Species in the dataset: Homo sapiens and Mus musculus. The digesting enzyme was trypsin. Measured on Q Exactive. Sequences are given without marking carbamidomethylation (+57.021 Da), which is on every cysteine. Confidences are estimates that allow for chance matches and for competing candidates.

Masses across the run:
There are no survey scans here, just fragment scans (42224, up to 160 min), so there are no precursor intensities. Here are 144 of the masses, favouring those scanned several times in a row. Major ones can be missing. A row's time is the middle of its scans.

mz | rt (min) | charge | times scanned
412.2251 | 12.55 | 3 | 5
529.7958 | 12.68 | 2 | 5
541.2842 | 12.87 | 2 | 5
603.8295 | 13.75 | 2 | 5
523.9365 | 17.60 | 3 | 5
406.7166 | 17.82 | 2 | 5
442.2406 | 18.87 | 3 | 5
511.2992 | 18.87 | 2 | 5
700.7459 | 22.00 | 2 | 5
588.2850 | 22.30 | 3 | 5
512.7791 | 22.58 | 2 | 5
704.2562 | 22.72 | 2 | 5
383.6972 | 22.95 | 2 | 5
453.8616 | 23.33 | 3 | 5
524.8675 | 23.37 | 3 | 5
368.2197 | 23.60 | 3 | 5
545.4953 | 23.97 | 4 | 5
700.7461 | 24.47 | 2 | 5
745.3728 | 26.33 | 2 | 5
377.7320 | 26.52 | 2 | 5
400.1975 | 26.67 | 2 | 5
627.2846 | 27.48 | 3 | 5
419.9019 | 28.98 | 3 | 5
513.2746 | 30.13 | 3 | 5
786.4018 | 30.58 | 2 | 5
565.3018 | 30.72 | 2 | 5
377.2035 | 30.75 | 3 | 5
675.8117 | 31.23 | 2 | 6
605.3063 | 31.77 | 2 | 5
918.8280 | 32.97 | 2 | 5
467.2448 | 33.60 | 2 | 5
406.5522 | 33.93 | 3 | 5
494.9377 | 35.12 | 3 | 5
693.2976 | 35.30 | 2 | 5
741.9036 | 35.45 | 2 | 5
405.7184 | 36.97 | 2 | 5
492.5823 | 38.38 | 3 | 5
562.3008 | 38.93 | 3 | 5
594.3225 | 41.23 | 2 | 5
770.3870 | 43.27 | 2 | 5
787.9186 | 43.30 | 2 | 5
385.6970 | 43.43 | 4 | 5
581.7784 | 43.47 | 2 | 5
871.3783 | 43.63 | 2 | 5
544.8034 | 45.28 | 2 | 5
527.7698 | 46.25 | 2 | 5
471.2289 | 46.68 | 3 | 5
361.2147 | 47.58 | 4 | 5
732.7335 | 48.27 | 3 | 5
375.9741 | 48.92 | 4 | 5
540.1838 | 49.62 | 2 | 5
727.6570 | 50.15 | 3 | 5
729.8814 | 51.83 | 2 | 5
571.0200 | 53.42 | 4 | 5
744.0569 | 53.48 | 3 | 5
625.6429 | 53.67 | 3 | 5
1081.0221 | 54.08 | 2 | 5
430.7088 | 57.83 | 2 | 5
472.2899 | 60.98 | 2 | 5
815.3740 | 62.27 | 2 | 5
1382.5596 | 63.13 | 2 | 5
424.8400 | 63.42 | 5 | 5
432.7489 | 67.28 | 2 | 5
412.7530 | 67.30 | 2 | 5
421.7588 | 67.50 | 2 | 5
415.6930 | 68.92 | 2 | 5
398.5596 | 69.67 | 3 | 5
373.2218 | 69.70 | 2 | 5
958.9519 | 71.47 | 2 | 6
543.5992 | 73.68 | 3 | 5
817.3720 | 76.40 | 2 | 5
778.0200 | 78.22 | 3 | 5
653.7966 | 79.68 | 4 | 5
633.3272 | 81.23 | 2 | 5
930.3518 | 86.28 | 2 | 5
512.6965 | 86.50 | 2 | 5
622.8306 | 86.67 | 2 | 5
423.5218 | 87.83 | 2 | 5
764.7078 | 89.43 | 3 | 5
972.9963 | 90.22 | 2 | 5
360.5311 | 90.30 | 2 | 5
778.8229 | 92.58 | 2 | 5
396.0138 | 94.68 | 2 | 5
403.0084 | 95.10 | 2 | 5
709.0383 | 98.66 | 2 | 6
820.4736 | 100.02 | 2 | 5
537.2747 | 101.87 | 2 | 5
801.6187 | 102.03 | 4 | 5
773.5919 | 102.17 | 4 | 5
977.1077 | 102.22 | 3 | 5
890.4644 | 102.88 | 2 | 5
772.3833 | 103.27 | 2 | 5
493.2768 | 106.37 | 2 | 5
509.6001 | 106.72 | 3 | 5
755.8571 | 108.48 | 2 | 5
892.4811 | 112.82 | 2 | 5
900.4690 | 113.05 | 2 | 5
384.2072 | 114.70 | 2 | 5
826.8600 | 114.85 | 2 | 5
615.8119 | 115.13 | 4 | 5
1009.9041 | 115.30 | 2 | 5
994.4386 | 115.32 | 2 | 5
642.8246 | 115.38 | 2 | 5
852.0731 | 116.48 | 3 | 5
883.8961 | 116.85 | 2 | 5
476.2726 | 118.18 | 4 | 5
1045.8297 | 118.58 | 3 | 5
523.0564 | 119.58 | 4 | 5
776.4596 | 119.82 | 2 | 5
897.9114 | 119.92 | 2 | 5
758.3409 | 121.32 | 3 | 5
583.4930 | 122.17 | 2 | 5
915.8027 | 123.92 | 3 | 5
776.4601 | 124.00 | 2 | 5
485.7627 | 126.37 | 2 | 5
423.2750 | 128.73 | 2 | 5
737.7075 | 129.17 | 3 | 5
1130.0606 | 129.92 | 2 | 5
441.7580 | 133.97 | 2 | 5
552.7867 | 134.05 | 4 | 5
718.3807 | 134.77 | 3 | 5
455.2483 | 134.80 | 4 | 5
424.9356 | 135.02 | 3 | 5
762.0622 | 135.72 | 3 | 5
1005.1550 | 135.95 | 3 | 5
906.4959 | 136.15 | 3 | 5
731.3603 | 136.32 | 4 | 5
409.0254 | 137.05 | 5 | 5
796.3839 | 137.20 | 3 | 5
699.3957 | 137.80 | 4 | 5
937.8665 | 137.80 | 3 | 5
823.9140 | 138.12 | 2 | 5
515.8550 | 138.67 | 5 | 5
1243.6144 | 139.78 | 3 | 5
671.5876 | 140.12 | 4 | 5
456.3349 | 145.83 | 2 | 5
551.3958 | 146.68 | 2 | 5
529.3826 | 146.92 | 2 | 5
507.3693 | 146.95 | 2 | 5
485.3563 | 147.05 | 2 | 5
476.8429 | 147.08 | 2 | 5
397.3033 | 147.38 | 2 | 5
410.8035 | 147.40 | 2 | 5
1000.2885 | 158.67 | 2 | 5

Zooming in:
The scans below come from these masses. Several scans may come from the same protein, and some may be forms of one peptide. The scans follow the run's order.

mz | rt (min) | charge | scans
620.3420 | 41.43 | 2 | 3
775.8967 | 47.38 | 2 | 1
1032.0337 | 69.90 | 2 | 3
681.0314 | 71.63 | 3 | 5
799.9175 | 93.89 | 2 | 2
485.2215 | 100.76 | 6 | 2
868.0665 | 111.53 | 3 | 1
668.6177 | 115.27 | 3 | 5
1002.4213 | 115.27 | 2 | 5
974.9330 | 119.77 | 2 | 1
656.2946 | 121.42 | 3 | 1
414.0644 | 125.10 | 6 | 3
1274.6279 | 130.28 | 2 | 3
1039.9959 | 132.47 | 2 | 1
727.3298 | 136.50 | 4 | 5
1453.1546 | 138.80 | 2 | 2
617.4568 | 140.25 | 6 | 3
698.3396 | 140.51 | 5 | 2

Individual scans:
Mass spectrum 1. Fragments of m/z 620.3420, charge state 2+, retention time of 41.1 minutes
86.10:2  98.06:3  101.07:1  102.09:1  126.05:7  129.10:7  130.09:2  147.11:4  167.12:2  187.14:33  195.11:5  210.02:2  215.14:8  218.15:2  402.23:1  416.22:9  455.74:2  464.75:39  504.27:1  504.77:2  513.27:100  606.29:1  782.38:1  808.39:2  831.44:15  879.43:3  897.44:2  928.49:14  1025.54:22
Candidates, best first: {"TIPPPKEQMAK": "99%"}
From: Ig gamma-1 chain C region secreted form (Ighg1, P01868, Mus musculus)
Annotation:
513.27 → y9(2+)
464.75 → y8(2+)
187.14 → a2
1025.54 → y9
831.44 → y7
928.49 → y8
416.22 → y7(2+)
215.14 → b2
129.10 → y1-H2O
195.11 → PP internal
147.11 → y1
167.12 → PP-CO internal
218.15 → y2
86.10 → immonium L/I
130.09 → y1-NH3
455.74 → y8-H2O(2+)
606.29 → y5
101.07 → immonium Q
504.27 → y9-H2O(2+)

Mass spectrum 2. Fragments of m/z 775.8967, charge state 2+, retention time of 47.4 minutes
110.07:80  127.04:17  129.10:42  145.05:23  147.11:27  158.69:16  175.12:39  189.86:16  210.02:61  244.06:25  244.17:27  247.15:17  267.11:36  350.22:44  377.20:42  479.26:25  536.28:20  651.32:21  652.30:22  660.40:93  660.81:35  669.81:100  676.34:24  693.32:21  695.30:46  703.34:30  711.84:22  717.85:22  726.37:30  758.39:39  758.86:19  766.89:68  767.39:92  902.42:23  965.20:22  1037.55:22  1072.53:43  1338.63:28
Candidates, best first: {"VLHEGLHNHHTEK": "99%"}
From: Ig gamma-1 chain C region secreted form (Ighg1, P01868, Mus musculus)
Annotation:
669.81 → y11(2+)
767.39 → parent-NH3(2+)
110.07 → immonium H
766.89 → parent-H2O(2+)
350.22 → b3
1072.53 → y9
377.20 → y3
129.10 → y1-H2O
267.11 → HE internal
660.81 → y11-H2O(2+)
726.37 → y12(2+)
1338.63 → y11
147.11 → y1
479.26 → b4
902.42 → y7
1037.55 → b9
717.85 → y12-NH3(2+)
651.32 → y5
536.28 → b5

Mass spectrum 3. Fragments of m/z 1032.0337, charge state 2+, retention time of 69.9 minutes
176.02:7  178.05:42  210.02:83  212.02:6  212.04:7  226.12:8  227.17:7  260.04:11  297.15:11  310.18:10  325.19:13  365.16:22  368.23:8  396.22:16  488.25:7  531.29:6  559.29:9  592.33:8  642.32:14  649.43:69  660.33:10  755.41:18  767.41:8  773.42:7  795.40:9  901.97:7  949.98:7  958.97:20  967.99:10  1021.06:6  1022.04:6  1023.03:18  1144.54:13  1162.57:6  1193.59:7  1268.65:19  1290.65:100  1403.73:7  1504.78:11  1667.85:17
Candidates, best first: {"APQVYTIPPPKEQMAKDK, carrying a sodium ion in place of a proton (+21.982 Da) at an undetermined site": "40%"}
From: Ig gamma-1 chain C region secreted form (Ighg1, P01868, Mus musculus), if the peptide is right
Annotation:
1290.65 → y11
958.97 → b17(2+)
755.41 → b7-H2O
1023.03 → parent-H2O(2+)
1667.85 → y14
396.22 → b4
642.32 → b6-H2O
325.19 → PQV internal
1504.78 → y13
297.15 → b3
660.33 → b6
559.29 → b5
368.23 → a4
226.12 → PQ internal
773.42 → b7
949.98 → b17-H2O(2+)
1403.73 → y12
1193.59 → y10
531.29 → a5

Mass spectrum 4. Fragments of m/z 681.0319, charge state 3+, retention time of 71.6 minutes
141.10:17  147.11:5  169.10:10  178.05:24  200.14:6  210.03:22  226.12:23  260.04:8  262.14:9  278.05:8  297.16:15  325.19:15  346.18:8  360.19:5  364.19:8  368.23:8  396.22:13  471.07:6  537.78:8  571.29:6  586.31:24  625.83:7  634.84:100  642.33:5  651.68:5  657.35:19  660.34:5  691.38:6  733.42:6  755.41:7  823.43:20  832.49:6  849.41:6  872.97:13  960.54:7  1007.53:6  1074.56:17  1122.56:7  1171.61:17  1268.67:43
Candidates, best first: {"APQVYTIPPPKEQMAKDK": "99%"}
From: Ig gamma-1 chain C region secreted form (Ighg1, P01868, Mus musculus)
Annotation:
634.84 → y11(2+)
1268.67 → y11
586.31 → y10(2+)
226.12 → PQ internal
823.43 → y14(2+)
657.35 → y17(3+)
141.10 → a2
1171.61 → y10
1074.56 → y9
325.19 → PQV internal
297.16 → b3
396.22 → b4
872.97 → y15(2+)
169.10 → b2
262.14 → y2
364.19 → VYT internal
346.18 → VYT-H2O internal
368.23 → a4
537.78 → y9(2+)
755.41 → b7-H2O
625.83 → y11-H2O(2+)
200.14 → AK internal
849.41 → y7
691.38 → y12(2+)
147.11 → y1
642.33 → b6-H2O
660.34 → b6

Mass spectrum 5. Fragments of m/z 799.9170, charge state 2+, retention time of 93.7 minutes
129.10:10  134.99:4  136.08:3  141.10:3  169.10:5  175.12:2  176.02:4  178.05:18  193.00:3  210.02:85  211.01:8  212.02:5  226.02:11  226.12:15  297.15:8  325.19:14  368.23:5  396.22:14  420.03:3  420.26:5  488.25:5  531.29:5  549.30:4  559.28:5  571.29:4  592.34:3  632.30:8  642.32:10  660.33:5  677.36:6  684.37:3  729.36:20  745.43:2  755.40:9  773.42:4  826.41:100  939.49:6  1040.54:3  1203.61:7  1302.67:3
Relative to scan 4, the neutral mass is about 442.25 Da lighter. The peaks in common include that scan's b2, b3, b4 and b6. Shifted by that mass: scan 4's y9 to 632.30 (y5 here), y10 to 729.36 (y6 here), y11 to 826.41 (y7 here).
Candidates, best first: {"APQVYTIPPPKEQM": "99%"}
From: Ig gamma-1 chain C region secreted form (Ighg1, P01868, Mus musculus)
Annotation:
826.41 → y7
729.36 → y6
226.12 → PQ internal
325.19 → PQV internal
396.22 → b4
642.32 → b6-H2O
755.40 → b7-H2O
297.15 → b3
632.30 → y5
1203.61 → y10
939.49 → y8
677.36 → PPPKEQ internal
368.23 → a4
420.26 → PPPK internal
531.29 → a5
660.33 → b6
488.25 → PQVY internal
169.10 → b2
559.28 → b5
549.30 → PPPKE internal
773.42 → b7
141.10 → a2
1040.54 → y9
136.08 → immonium Y
1302.67 → y11
745.43 → a7

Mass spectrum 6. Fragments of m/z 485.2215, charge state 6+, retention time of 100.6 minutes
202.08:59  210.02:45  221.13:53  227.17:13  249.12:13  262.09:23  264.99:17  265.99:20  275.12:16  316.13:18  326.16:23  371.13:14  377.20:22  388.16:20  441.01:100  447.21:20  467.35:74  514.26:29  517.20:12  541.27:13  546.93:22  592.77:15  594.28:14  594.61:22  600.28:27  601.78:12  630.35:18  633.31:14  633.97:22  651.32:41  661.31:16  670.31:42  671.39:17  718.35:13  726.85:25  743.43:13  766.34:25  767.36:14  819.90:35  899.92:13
Candidates, best first: {"SNWEAGNTFTCSVLHEGLHN[Deamidated]HHTEK": "98%"}
From: Ig gamma-1 chain C region secreted form (Ighg1, P01868, Mus musculus)
Annotation:
202.08 → b2
670.31 → y11(2+)
651.32 → y5
819.90 → y14(2+)
514.26 → y4
600.28 → y15(3+)
766.34 → y6
726.85 → y12(2+)
262.09 → TC internal
326.16 → y5(2+)
377.20 → y3
633.97 → y16(3+)
546.93 → y14(3+)
447.21 → y11(3+)
388.16 → b3
316.13 → WE internal
275.12 → HH internal
661.31 → y11-H2O(2+)
592.77 → y10-H2O(2+)
633.31 → y5-H2O
371.13 → b3-NH3
249.12 → y4-NH3(2+)
899.92 → y15(2+)
601.78 → y10(2+)
517.20 → b4

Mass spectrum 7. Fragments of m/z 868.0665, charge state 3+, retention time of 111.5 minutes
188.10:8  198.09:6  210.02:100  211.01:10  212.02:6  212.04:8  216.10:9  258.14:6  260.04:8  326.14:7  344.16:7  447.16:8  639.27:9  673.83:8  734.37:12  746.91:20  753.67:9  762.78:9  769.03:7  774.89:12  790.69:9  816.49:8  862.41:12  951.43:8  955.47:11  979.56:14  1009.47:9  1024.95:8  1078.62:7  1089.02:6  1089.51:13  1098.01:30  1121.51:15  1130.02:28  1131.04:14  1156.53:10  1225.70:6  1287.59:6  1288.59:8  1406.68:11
Candidates, best first: {"NTQPIM[Oxidation]DTDGSYFVYSKLNVQK, carrying a calcium ion in place of two protons (+37.947 Da) at an undetermined site": "40%"}
From: Ig gamma-1 chain C region secreted form (Ighg1, P01868, Mus musculus) (or a close relative), if the peptide is right
Annotation:
1098.01 → y19-CH4SO(2+)
1130.02 → y19(2+)
1121.51 → y19-NH3(2+)
979.56 → y8
216.10 → b2
753.67 → y19(3+)
1024.95 → y17(2+)
816.49 → y7
188.10 → a2
951.43 → y16(2+)
1078.62 → y9
344.16 → b3
326.14 → b3-H2O
258.14 → y2-NH3
1225.70 → y10
198.09 → b2-H2O

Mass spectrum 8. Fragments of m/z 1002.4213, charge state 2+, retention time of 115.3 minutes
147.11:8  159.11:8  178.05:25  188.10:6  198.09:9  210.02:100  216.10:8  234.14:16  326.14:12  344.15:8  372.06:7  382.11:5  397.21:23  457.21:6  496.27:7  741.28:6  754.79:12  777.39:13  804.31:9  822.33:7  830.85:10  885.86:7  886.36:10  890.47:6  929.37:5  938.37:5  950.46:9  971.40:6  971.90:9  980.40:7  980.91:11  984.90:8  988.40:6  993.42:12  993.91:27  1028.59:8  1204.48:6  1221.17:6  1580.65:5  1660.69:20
Candidates, best first: {"NTQPIMDTDGSYFVYSK, carrying a calcium ion in place of two protons (+37.947 Da) at an undetermined site": "90%"}
From: Ig gamma-1 chain C region secreted form (Ighg1, P01868, Mus musculus) (or a close relative)
Annotation:
993.91 → parent-NH3(2+)
397.21 → y3
1660.69 → y14
234.14 → y2
993.42 → parent-H2O(2+)
326.14 → b3-H2O
886.36 → y15-NH3(2+)
830.85 → y14(2+)
950.46 → y8
198.09 → b2-H2O
216.10 → b2
344.15 → b3
147.11 → y1
885.86 → y15-H2O(2+)
496.27 → y4
822.33 → y14-NH3(2+)
457.21 → PIMD internal
188.10 → a2
1204.48 → y10

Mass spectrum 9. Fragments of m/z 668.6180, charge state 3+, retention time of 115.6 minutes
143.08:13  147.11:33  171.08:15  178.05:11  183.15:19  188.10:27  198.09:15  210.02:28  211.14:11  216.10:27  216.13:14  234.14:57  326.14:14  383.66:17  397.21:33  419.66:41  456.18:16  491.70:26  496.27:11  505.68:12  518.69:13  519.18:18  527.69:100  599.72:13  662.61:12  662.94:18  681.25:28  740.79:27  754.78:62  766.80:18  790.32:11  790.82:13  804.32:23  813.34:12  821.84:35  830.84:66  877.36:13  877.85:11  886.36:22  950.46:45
Candidates, best first: {"NTQPIMDTDGSYFVYSK plus a calcium ion in place of two protons (+37.947 Da), site not determined": "40%"}
From: Ig gamma-1 chain C region secreted form (Ighg1, P01868, Mus musculus) (or a close relative), if the peptide is right
Annotation:
830.84 → y14(2+)
234.14 → y2
950.46 → y8
821.84 → y14-H2O(2+)
147.11 → y1
397.21 → y3
188.10 → a2
216.10 → b2
886.36 → y15-NH3(2+)
183.15 → PI-CO internal
662.94 → parent-NH3(3+)
198.09 → b2-H2O
326.14 → b3-H2O
216.13 → y2-H2O
662.61 → parent-H2O(3+)
211.14 → PI internal
496.27 → y4

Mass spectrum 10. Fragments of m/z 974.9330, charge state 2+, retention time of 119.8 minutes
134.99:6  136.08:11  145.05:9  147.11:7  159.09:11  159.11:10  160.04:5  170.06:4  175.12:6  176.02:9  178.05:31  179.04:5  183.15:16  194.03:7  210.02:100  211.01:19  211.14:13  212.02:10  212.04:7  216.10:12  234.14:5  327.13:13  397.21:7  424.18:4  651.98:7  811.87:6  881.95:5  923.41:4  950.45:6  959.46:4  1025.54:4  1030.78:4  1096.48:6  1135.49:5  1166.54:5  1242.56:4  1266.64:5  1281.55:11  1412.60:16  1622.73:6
Against scan 8, the neutral mass is about 54.98 Da lighter. Shared peaks include that scan's b2, y1, y2, y3 and y8.
Candidates, best first: {"NTQ[Ammonia-loss]PIMDTDGSYFVYSK": "65%", "N[Ammonia-loss]TQPIMDTDGSYFVYSK": "10%"}
Localization is not certain.
From: Ig gamma-1 chain C region secreted form (Ighg1, P01868, Mus musculus) (or a close relative), if the peptide is right
Annotation under the best match:
1412.60 → y12
327.13 → b3
216.10 → b2
1281.55 → y11
136.08 → immonium Y
397.21 → y3
147.11 → y1
1622.73 → y14
950.45 → y8
811.87 → y14(2+)
1166.54 → y10
234.14 → y2
424.18 → b4

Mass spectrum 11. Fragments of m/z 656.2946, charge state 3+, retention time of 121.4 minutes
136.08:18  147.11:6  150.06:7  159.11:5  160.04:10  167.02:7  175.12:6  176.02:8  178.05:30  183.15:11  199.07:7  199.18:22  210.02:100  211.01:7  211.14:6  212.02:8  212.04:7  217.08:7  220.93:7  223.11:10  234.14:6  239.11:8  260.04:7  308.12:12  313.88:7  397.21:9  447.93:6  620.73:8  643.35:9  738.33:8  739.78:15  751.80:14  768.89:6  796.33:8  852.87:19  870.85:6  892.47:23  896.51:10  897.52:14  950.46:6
Against scan 8, this peptide measures about 36.97 Da lighter. Shared peaks include that scan's y1, y2, y3 and y8.
Candidates, best first: {"N[Deamidated]TQPIMDTDGSYFVYSK": "85%"}
From: Ig gamma-1 chain C region secreted form (Ighg1, P01868, Mus musculus) (or a close relative)
Annotation:
136.08 → immonium Y
397.21 → y3
643.35 → y5
199.07 → b2-H2O
217.08 → b2
950.46 → y8
234.14 → y2
147.11 → y1

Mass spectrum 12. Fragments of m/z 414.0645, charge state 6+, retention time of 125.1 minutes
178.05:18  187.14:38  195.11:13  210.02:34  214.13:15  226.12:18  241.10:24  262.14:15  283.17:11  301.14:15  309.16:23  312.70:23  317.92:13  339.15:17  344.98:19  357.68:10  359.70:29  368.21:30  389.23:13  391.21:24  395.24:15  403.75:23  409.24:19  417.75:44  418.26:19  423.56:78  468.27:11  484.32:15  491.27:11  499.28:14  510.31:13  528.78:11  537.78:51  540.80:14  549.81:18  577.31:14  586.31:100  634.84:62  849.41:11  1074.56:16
Against scan 4, this peptide measures about 438.27 Da heavier. The peaks in common include that scan's y2, y7, y9, y9(2+), y10(2+) and y11(2+).
Candidates, best first: {"GRPKAPQVYTIPPPKEQMAKDK": "99%"}
From: Ig gamma-1 chain C region secreted form (Ighg1, P01868, Mus musculus)
Annotation:
586.31 → y10(2+)
423.56 → y11(3+)
634.84 → y11(2+)
537.78 → y9(2+)
417.75 → b8(2+)
368.21 → b7(2+)
359.70 → b7-NH3(2+)
391.21 → y10(3+)
409.24 → b8-NH3(2+)
549.81 → b10(2+)
226.12 → PQ internal
1074.56 → y9
214.13 → b2
262.14 → y2
577.31 → y10-H2O(2+)
499.28 → b9(2+)
540.80 → b10-H2O(2+)
195.11 → PP internal
510.31 → b5
528.78 → y9-H2O(2+)
849.41 → y7

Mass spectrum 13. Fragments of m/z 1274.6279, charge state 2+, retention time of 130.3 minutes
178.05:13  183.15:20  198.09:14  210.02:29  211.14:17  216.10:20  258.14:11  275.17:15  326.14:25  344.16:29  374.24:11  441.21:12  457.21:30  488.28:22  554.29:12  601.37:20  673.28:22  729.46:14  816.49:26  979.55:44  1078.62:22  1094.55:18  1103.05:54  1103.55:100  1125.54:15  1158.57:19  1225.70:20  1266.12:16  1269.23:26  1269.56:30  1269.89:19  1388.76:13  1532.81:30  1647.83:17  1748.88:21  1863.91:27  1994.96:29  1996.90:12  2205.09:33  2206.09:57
Against scan 8, the neutral mass is about 544.41 Da heavier. Recurring here: scan 8's b2 and b3. Shifted by that mass, divided by the ion's charge: that scan's y10 to 1748.88 (y15 here), y14 to 2205.09 (y19 here), y14(2+) to 1103.05 (y19(2+) here).
Candidates, best first: {"NTQPIMDTDGSYFVYSKLNVQK": "99%"}
From: Ig gamma-1 chain C region secreted form (Ighg1, P01868, Mus musculus) (or a close relative)
Annotation:
1103.55 → y19(2+) M+1
2206.09 → y19 M+1
1103.05 → y19(2+)
979.55 → y8
2205.09 → y19
1532.81 → y13
457.21 → PIMD internal
344.16 → b3
1994.96 → y17
1863.91 → y16
816.49 → y7
326.14 → b3-H2O
488.28 → y4
1078.62 → y9
673.28 → PIMDTD internal
1748.88 → y15
216.10 → b2
183.15 → PI-CO internal
1225.70 → y10
601.37 → y5
1158.57 → y20-NH3(2+)
211.14 → PI internal
1647.83 → y14
1266.12 → parent-NH3(2+)
275.17 → y2
729.46 → y6
198.09 → b2-H2O
1388.76 → y11
441.21 → b4
554.29 → b5
258.14 → y2-NH3
374.24 → y3

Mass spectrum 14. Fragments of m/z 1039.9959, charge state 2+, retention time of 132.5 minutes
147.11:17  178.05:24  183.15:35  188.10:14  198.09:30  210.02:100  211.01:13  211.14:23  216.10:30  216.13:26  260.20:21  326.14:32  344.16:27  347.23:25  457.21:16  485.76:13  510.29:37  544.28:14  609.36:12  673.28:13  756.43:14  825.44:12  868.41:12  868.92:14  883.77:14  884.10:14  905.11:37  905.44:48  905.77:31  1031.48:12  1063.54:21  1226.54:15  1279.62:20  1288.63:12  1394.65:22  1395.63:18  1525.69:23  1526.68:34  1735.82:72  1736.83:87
Relative to scan 13, this peptide measures about 469.26 Da lighter. The peaks in common include scan 13's b2 and b3. Shifted by that mass: scan 13's y6 to 260.20 (y2 here), y7 to 347.23 (y3 here), y8 to 510.29 (y4 here), y9 to 609.36 (y5 here), y10 to 756.43 (y6 here).
Candidates, best first: {"NTQPIMDTDGSYFVYSKL": "99%"}
From: Ig gamma-1 chain C region secreted form (Ighg1, P01868, Mus musculus) (or a close relative)
Annotation:
1736.83 → y15 M+1
1735.82 → y15
510.29 → y4
183.15 → PI-CO internal
1526.68 → y13 M+1
326.14 → b3-H2O
198.09 → b2-H2O
216.10 → b2
344.16 → b3
216.13 → SK internal
347.23 → y3
1525.69 → y13
211.14 → PI internal
1394.65 → y12
260.20 → y2
1063.54 → y9
1279.62 → y11
457.21 → PIMD internal
188.10 → a2
756.43 → y6
673.28 → PIMDTD internal
609.36 → y5
1031.48 → parent-NH3(2+)
868.41 → y15(2+)

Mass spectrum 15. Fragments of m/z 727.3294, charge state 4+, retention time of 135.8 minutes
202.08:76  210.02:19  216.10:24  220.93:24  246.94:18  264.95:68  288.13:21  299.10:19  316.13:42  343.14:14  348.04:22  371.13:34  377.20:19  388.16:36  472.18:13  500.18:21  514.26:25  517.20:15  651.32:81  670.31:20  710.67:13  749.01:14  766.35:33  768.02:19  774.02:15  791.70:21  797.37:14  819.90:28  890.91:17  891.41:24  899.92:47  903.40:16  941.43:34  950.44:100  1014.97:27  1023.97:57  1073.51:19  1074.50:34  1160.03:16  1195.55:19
Same neutral mass as scan 6, at another charge, but 35 min later. Recurring here: scan 6's b4, y3, y4, y5, y6, y11(2+), y14(2+) and y15(2+).
Candidates, best first: {"SNWEAGNTFTCSVLHEGLHN[Deamidated]HHTEK": "99%"}
From: Ig gamma-1 chain C region secreted form (Ighg1, P01868, Mus musculus)
Annotation:
950.44 → y16(2+)
651.32 → y5
202.08 → b2
1023.97 → y17(2+)
899.92 → y15(2+)
316.13 → WE internal
388.16 → b3
941.43 → y16-H2O(2+)
371.13 → b3-NH3
1074.50 → y18(2+)
766.35 → y6
819.90 → y14(2+)
1014.97 → y17-H2O(2+)
514.26 → y4
891.41 → y15-NH3(2+)
500.18 → b4-NH3
288.13 → WE-CO internal
670.31 → y11(2+)
377.20 → y3
1073.51 → y9
1195.55 → y21(2+)
890.91 → y15-H2O(2+)
903.40 → y7
1160.03 → y20(2+)
517.20 → b4
797.37 → y21(3+)

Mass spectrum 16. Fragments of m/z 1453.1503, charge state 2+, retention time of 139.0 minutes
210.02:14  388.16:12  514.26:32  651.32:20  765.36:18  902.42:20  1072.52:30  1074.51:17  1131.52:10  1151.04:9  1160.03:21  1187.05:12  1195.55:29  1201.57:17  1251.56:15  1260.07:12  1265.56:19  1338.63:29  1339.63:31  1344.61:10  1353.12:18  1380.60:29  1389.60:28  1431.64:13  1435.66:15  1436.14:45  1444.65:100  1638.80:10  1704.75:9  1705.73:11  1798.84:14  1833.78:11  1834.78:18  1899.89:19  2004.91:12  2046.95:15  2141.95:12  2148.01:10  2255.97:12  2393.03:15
Against scan 6, this peptide measures about 1.00 Da lighter. Shared peaks include that scan's b3, y4 and y5. Moved by the same mass: scan 6's y6 to 765.36.
Candidates, best first: {"SNWEAGNTFTCSVLHEGLHNHHTEK": "90%"}
From: Ig gamma-1 chain C region secreted form (Ighg1, P01868, Mus musculus)
Annotation:
1444.65 → parent-NH3(2+)
514.26 → y4
1339.63 → y11 M+1
1072.52 → y9
1338.63 → y11
651.32 → y5
902.42 → y7
1834.78 → b16 M+1
765.36 → y6
1201.57 → y10
388.16 → b3
1833.78 → b16
1704.75 → b15

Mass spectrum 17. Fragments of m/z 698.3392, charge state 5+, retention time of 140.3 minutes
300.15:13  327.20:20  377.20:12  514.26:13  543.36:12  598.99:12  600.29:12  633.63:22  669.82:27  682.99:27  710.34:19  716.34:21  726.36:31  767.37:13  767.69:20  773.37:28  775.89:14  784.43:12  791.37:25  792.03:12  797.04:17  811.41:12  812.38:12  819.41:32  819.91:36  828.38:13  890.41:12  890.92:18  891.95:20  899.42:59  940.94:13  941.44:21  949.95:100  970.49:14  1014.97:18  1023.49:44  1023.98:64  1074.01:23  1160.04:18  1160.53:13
Against scan 2, the neutral mass is about 1936.88 Da heavier. Recurring here: that scan's y3, y11(2+) and y12(2+).
Candidates, best first: {"LNVQKSNWEAGNTFTCSVLHEGLHNHHTEK": "99%"}
From: Ig gamma-1 chain C region secreted form (Ighg1, P01868, Mus musculus)
Annotation:
949.95 → y16(2+)
1023.98 → y17(2+) M+1
899.42 → y15(2+)
1023.49 → y17(2+)
819.91 → y14(2+) M+1
819.41 → y14(2+)
726.36 → y12(2+)
773.37 → y20(3+)
669.82 → y11(2+)
1074.01 → y18(2+)
633.63 → y16(3+)
941.44 → y16-NH3(2+)
716.34 → y18(3+)
327.20 → b3
1014.97 → y17-NH3(2+)
890.92 → y15-NH3(2+)
797.04 → y21(3+)
775.89 → y13(2+)
940.94 → y16-H2O(2+)
300.15 → EGL internal
514.26 → y4
784.43 → b7
377.20 → y3
890.41 → y15-H2O(2+)

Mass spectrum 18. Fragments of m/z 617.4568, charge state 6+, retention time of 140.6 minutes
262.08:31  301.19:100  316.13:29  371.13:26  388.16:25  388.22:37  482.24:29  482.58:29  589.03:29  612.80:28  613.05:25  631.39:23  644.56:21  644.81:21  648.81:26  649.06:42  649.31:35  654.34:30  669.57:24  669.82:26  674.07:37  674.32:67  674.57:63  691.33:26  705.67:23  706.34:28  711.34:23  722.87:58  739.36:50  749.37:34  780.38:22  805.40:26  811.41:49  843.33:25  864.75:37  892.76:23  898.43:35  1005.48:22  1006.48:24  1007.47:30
Candidates, best first: {"SNWEAGNTFTCSVLHEGLHN[Deamidated]HHTEKSLSHSPGK": "50%", "SNWEAGN[Deamidated]TFTCSVLHEGLHNHHTEKSLSHSPGK": "20%", "SNWEAGNTFTCSVLHEGLHNHHTEKSLSHSPGK as its M+1 isotope": "5%"}
From: Ig gamma-1 chain C region secreted form (Ighg1, P01868, Mus musculus), if the peptide is right
Annotation under the best match:
301.19 → y3
722.87 → y13(2+)
811.41 → y22(3+)
864.75 → y23(3+)
388.22 → y4
898.43 → y24(3+)
749.37 → y20(3+)
654.34 → y12(2+)
482.24 → y13(3+)
482.58 → y13(3+) M+1
371.13 → b3-NH3
388.16 → b3
843.33 → b8-NH3
780.38 → y14(2+)

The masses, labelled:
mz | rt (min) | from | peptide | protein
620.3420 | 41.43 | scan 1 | TIPPPKEQMAK | Ighg1
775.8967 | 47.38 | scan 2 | VLHEGLHNHHTEK | Ighg1
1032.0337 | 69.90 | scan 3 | APQVYTIPPPKEQMAKDK with a sodium ion in place of a proton (+21.982 Da); the site is not settled (only a guess) | Ighg1, if the peptide is right
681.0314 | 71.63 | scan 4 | APQVYTIPPPKEQMAKDK | Ighg1
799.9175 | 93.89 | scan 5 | APQVYTIPPPKEQM | Ighg1
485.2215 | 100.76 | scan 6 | SNWEAGNTFTCSVLHEGLHN[Deamidated]HHTEK | Ighg1
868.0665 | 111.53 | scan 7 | NTQPIM[Oxidation]DTDGSYFVYSKLNVQK + a calcium ion in place of two protons (+37.947 Da) (site open) (only a guess) | Ighg1 (or a close relative), if the peptide is right
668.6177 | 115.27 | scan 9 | NTQPIMDTDGSYFVYSK, carrying a calcium ion in place of two protons (+37.947 Da) at an undetermined site (only a guess) | Ighg1 (or a close relative), if the peptide is right
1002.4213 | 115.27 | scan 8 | NTQPIMDTDGSYFVYSK, carrying a calcium ion in place of two protons (+37.947 Da) at an undetermined site | Ighg1 (or a close relative)
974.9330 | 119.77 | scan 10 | NTQ[Ammonia-loss]PIMDTDGSYFVYSK (uncertain) | Ighg1 (or a close relative), if the peptide is right
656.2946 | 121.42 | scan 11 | N[Deamidated]TQPIMDTDGSYFVYSK | Ighg1 (or a close relative)
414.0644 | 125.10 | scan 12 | GRPKAPQVYTIPPPKEQMAKDK | Ighg1
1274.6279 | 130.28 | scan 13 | NTQPIMDTDGSYFVYSKLNVQK | Ighg1 (or a close relative)
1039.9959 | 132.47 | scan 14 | NTQPIMDTDGSYFVYSKL | Ighg1 (or a close relative)
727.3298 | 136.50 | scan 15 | SNWEAGNTFTCSVLHEGLHN[Deamidated]HHTEK | Ighg1
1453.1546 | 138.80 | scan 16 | SNWEAGNTFTCSVLHEGLHNHHTEK | Ighg1
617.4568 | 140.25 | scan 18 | SNWEAGNTFTCSVLHEGLHN[Deamidated]HHTEKSLSHSPGK (only a guess) | Ighg1, if the peptide is right
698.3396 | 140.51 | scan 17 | LNVQKSNWEAGNTFTCSVLHEGLHNHHTEK | Ighg1

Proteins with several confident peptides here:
- Scans 1, 2, 4, 5, 6, 8, 11, 12, 13, 14, 15, 16 and 17: 10 peptides of Ig gamma-1 chain C region secreted form (Ighg1, P01868, Mus musculus). These scans cover residues 218-239 and 270-316 of its 324 residues. 3 of the peptides could also come from a close relative. Scans 3, 7, 9, 10 and 18 may belong here too.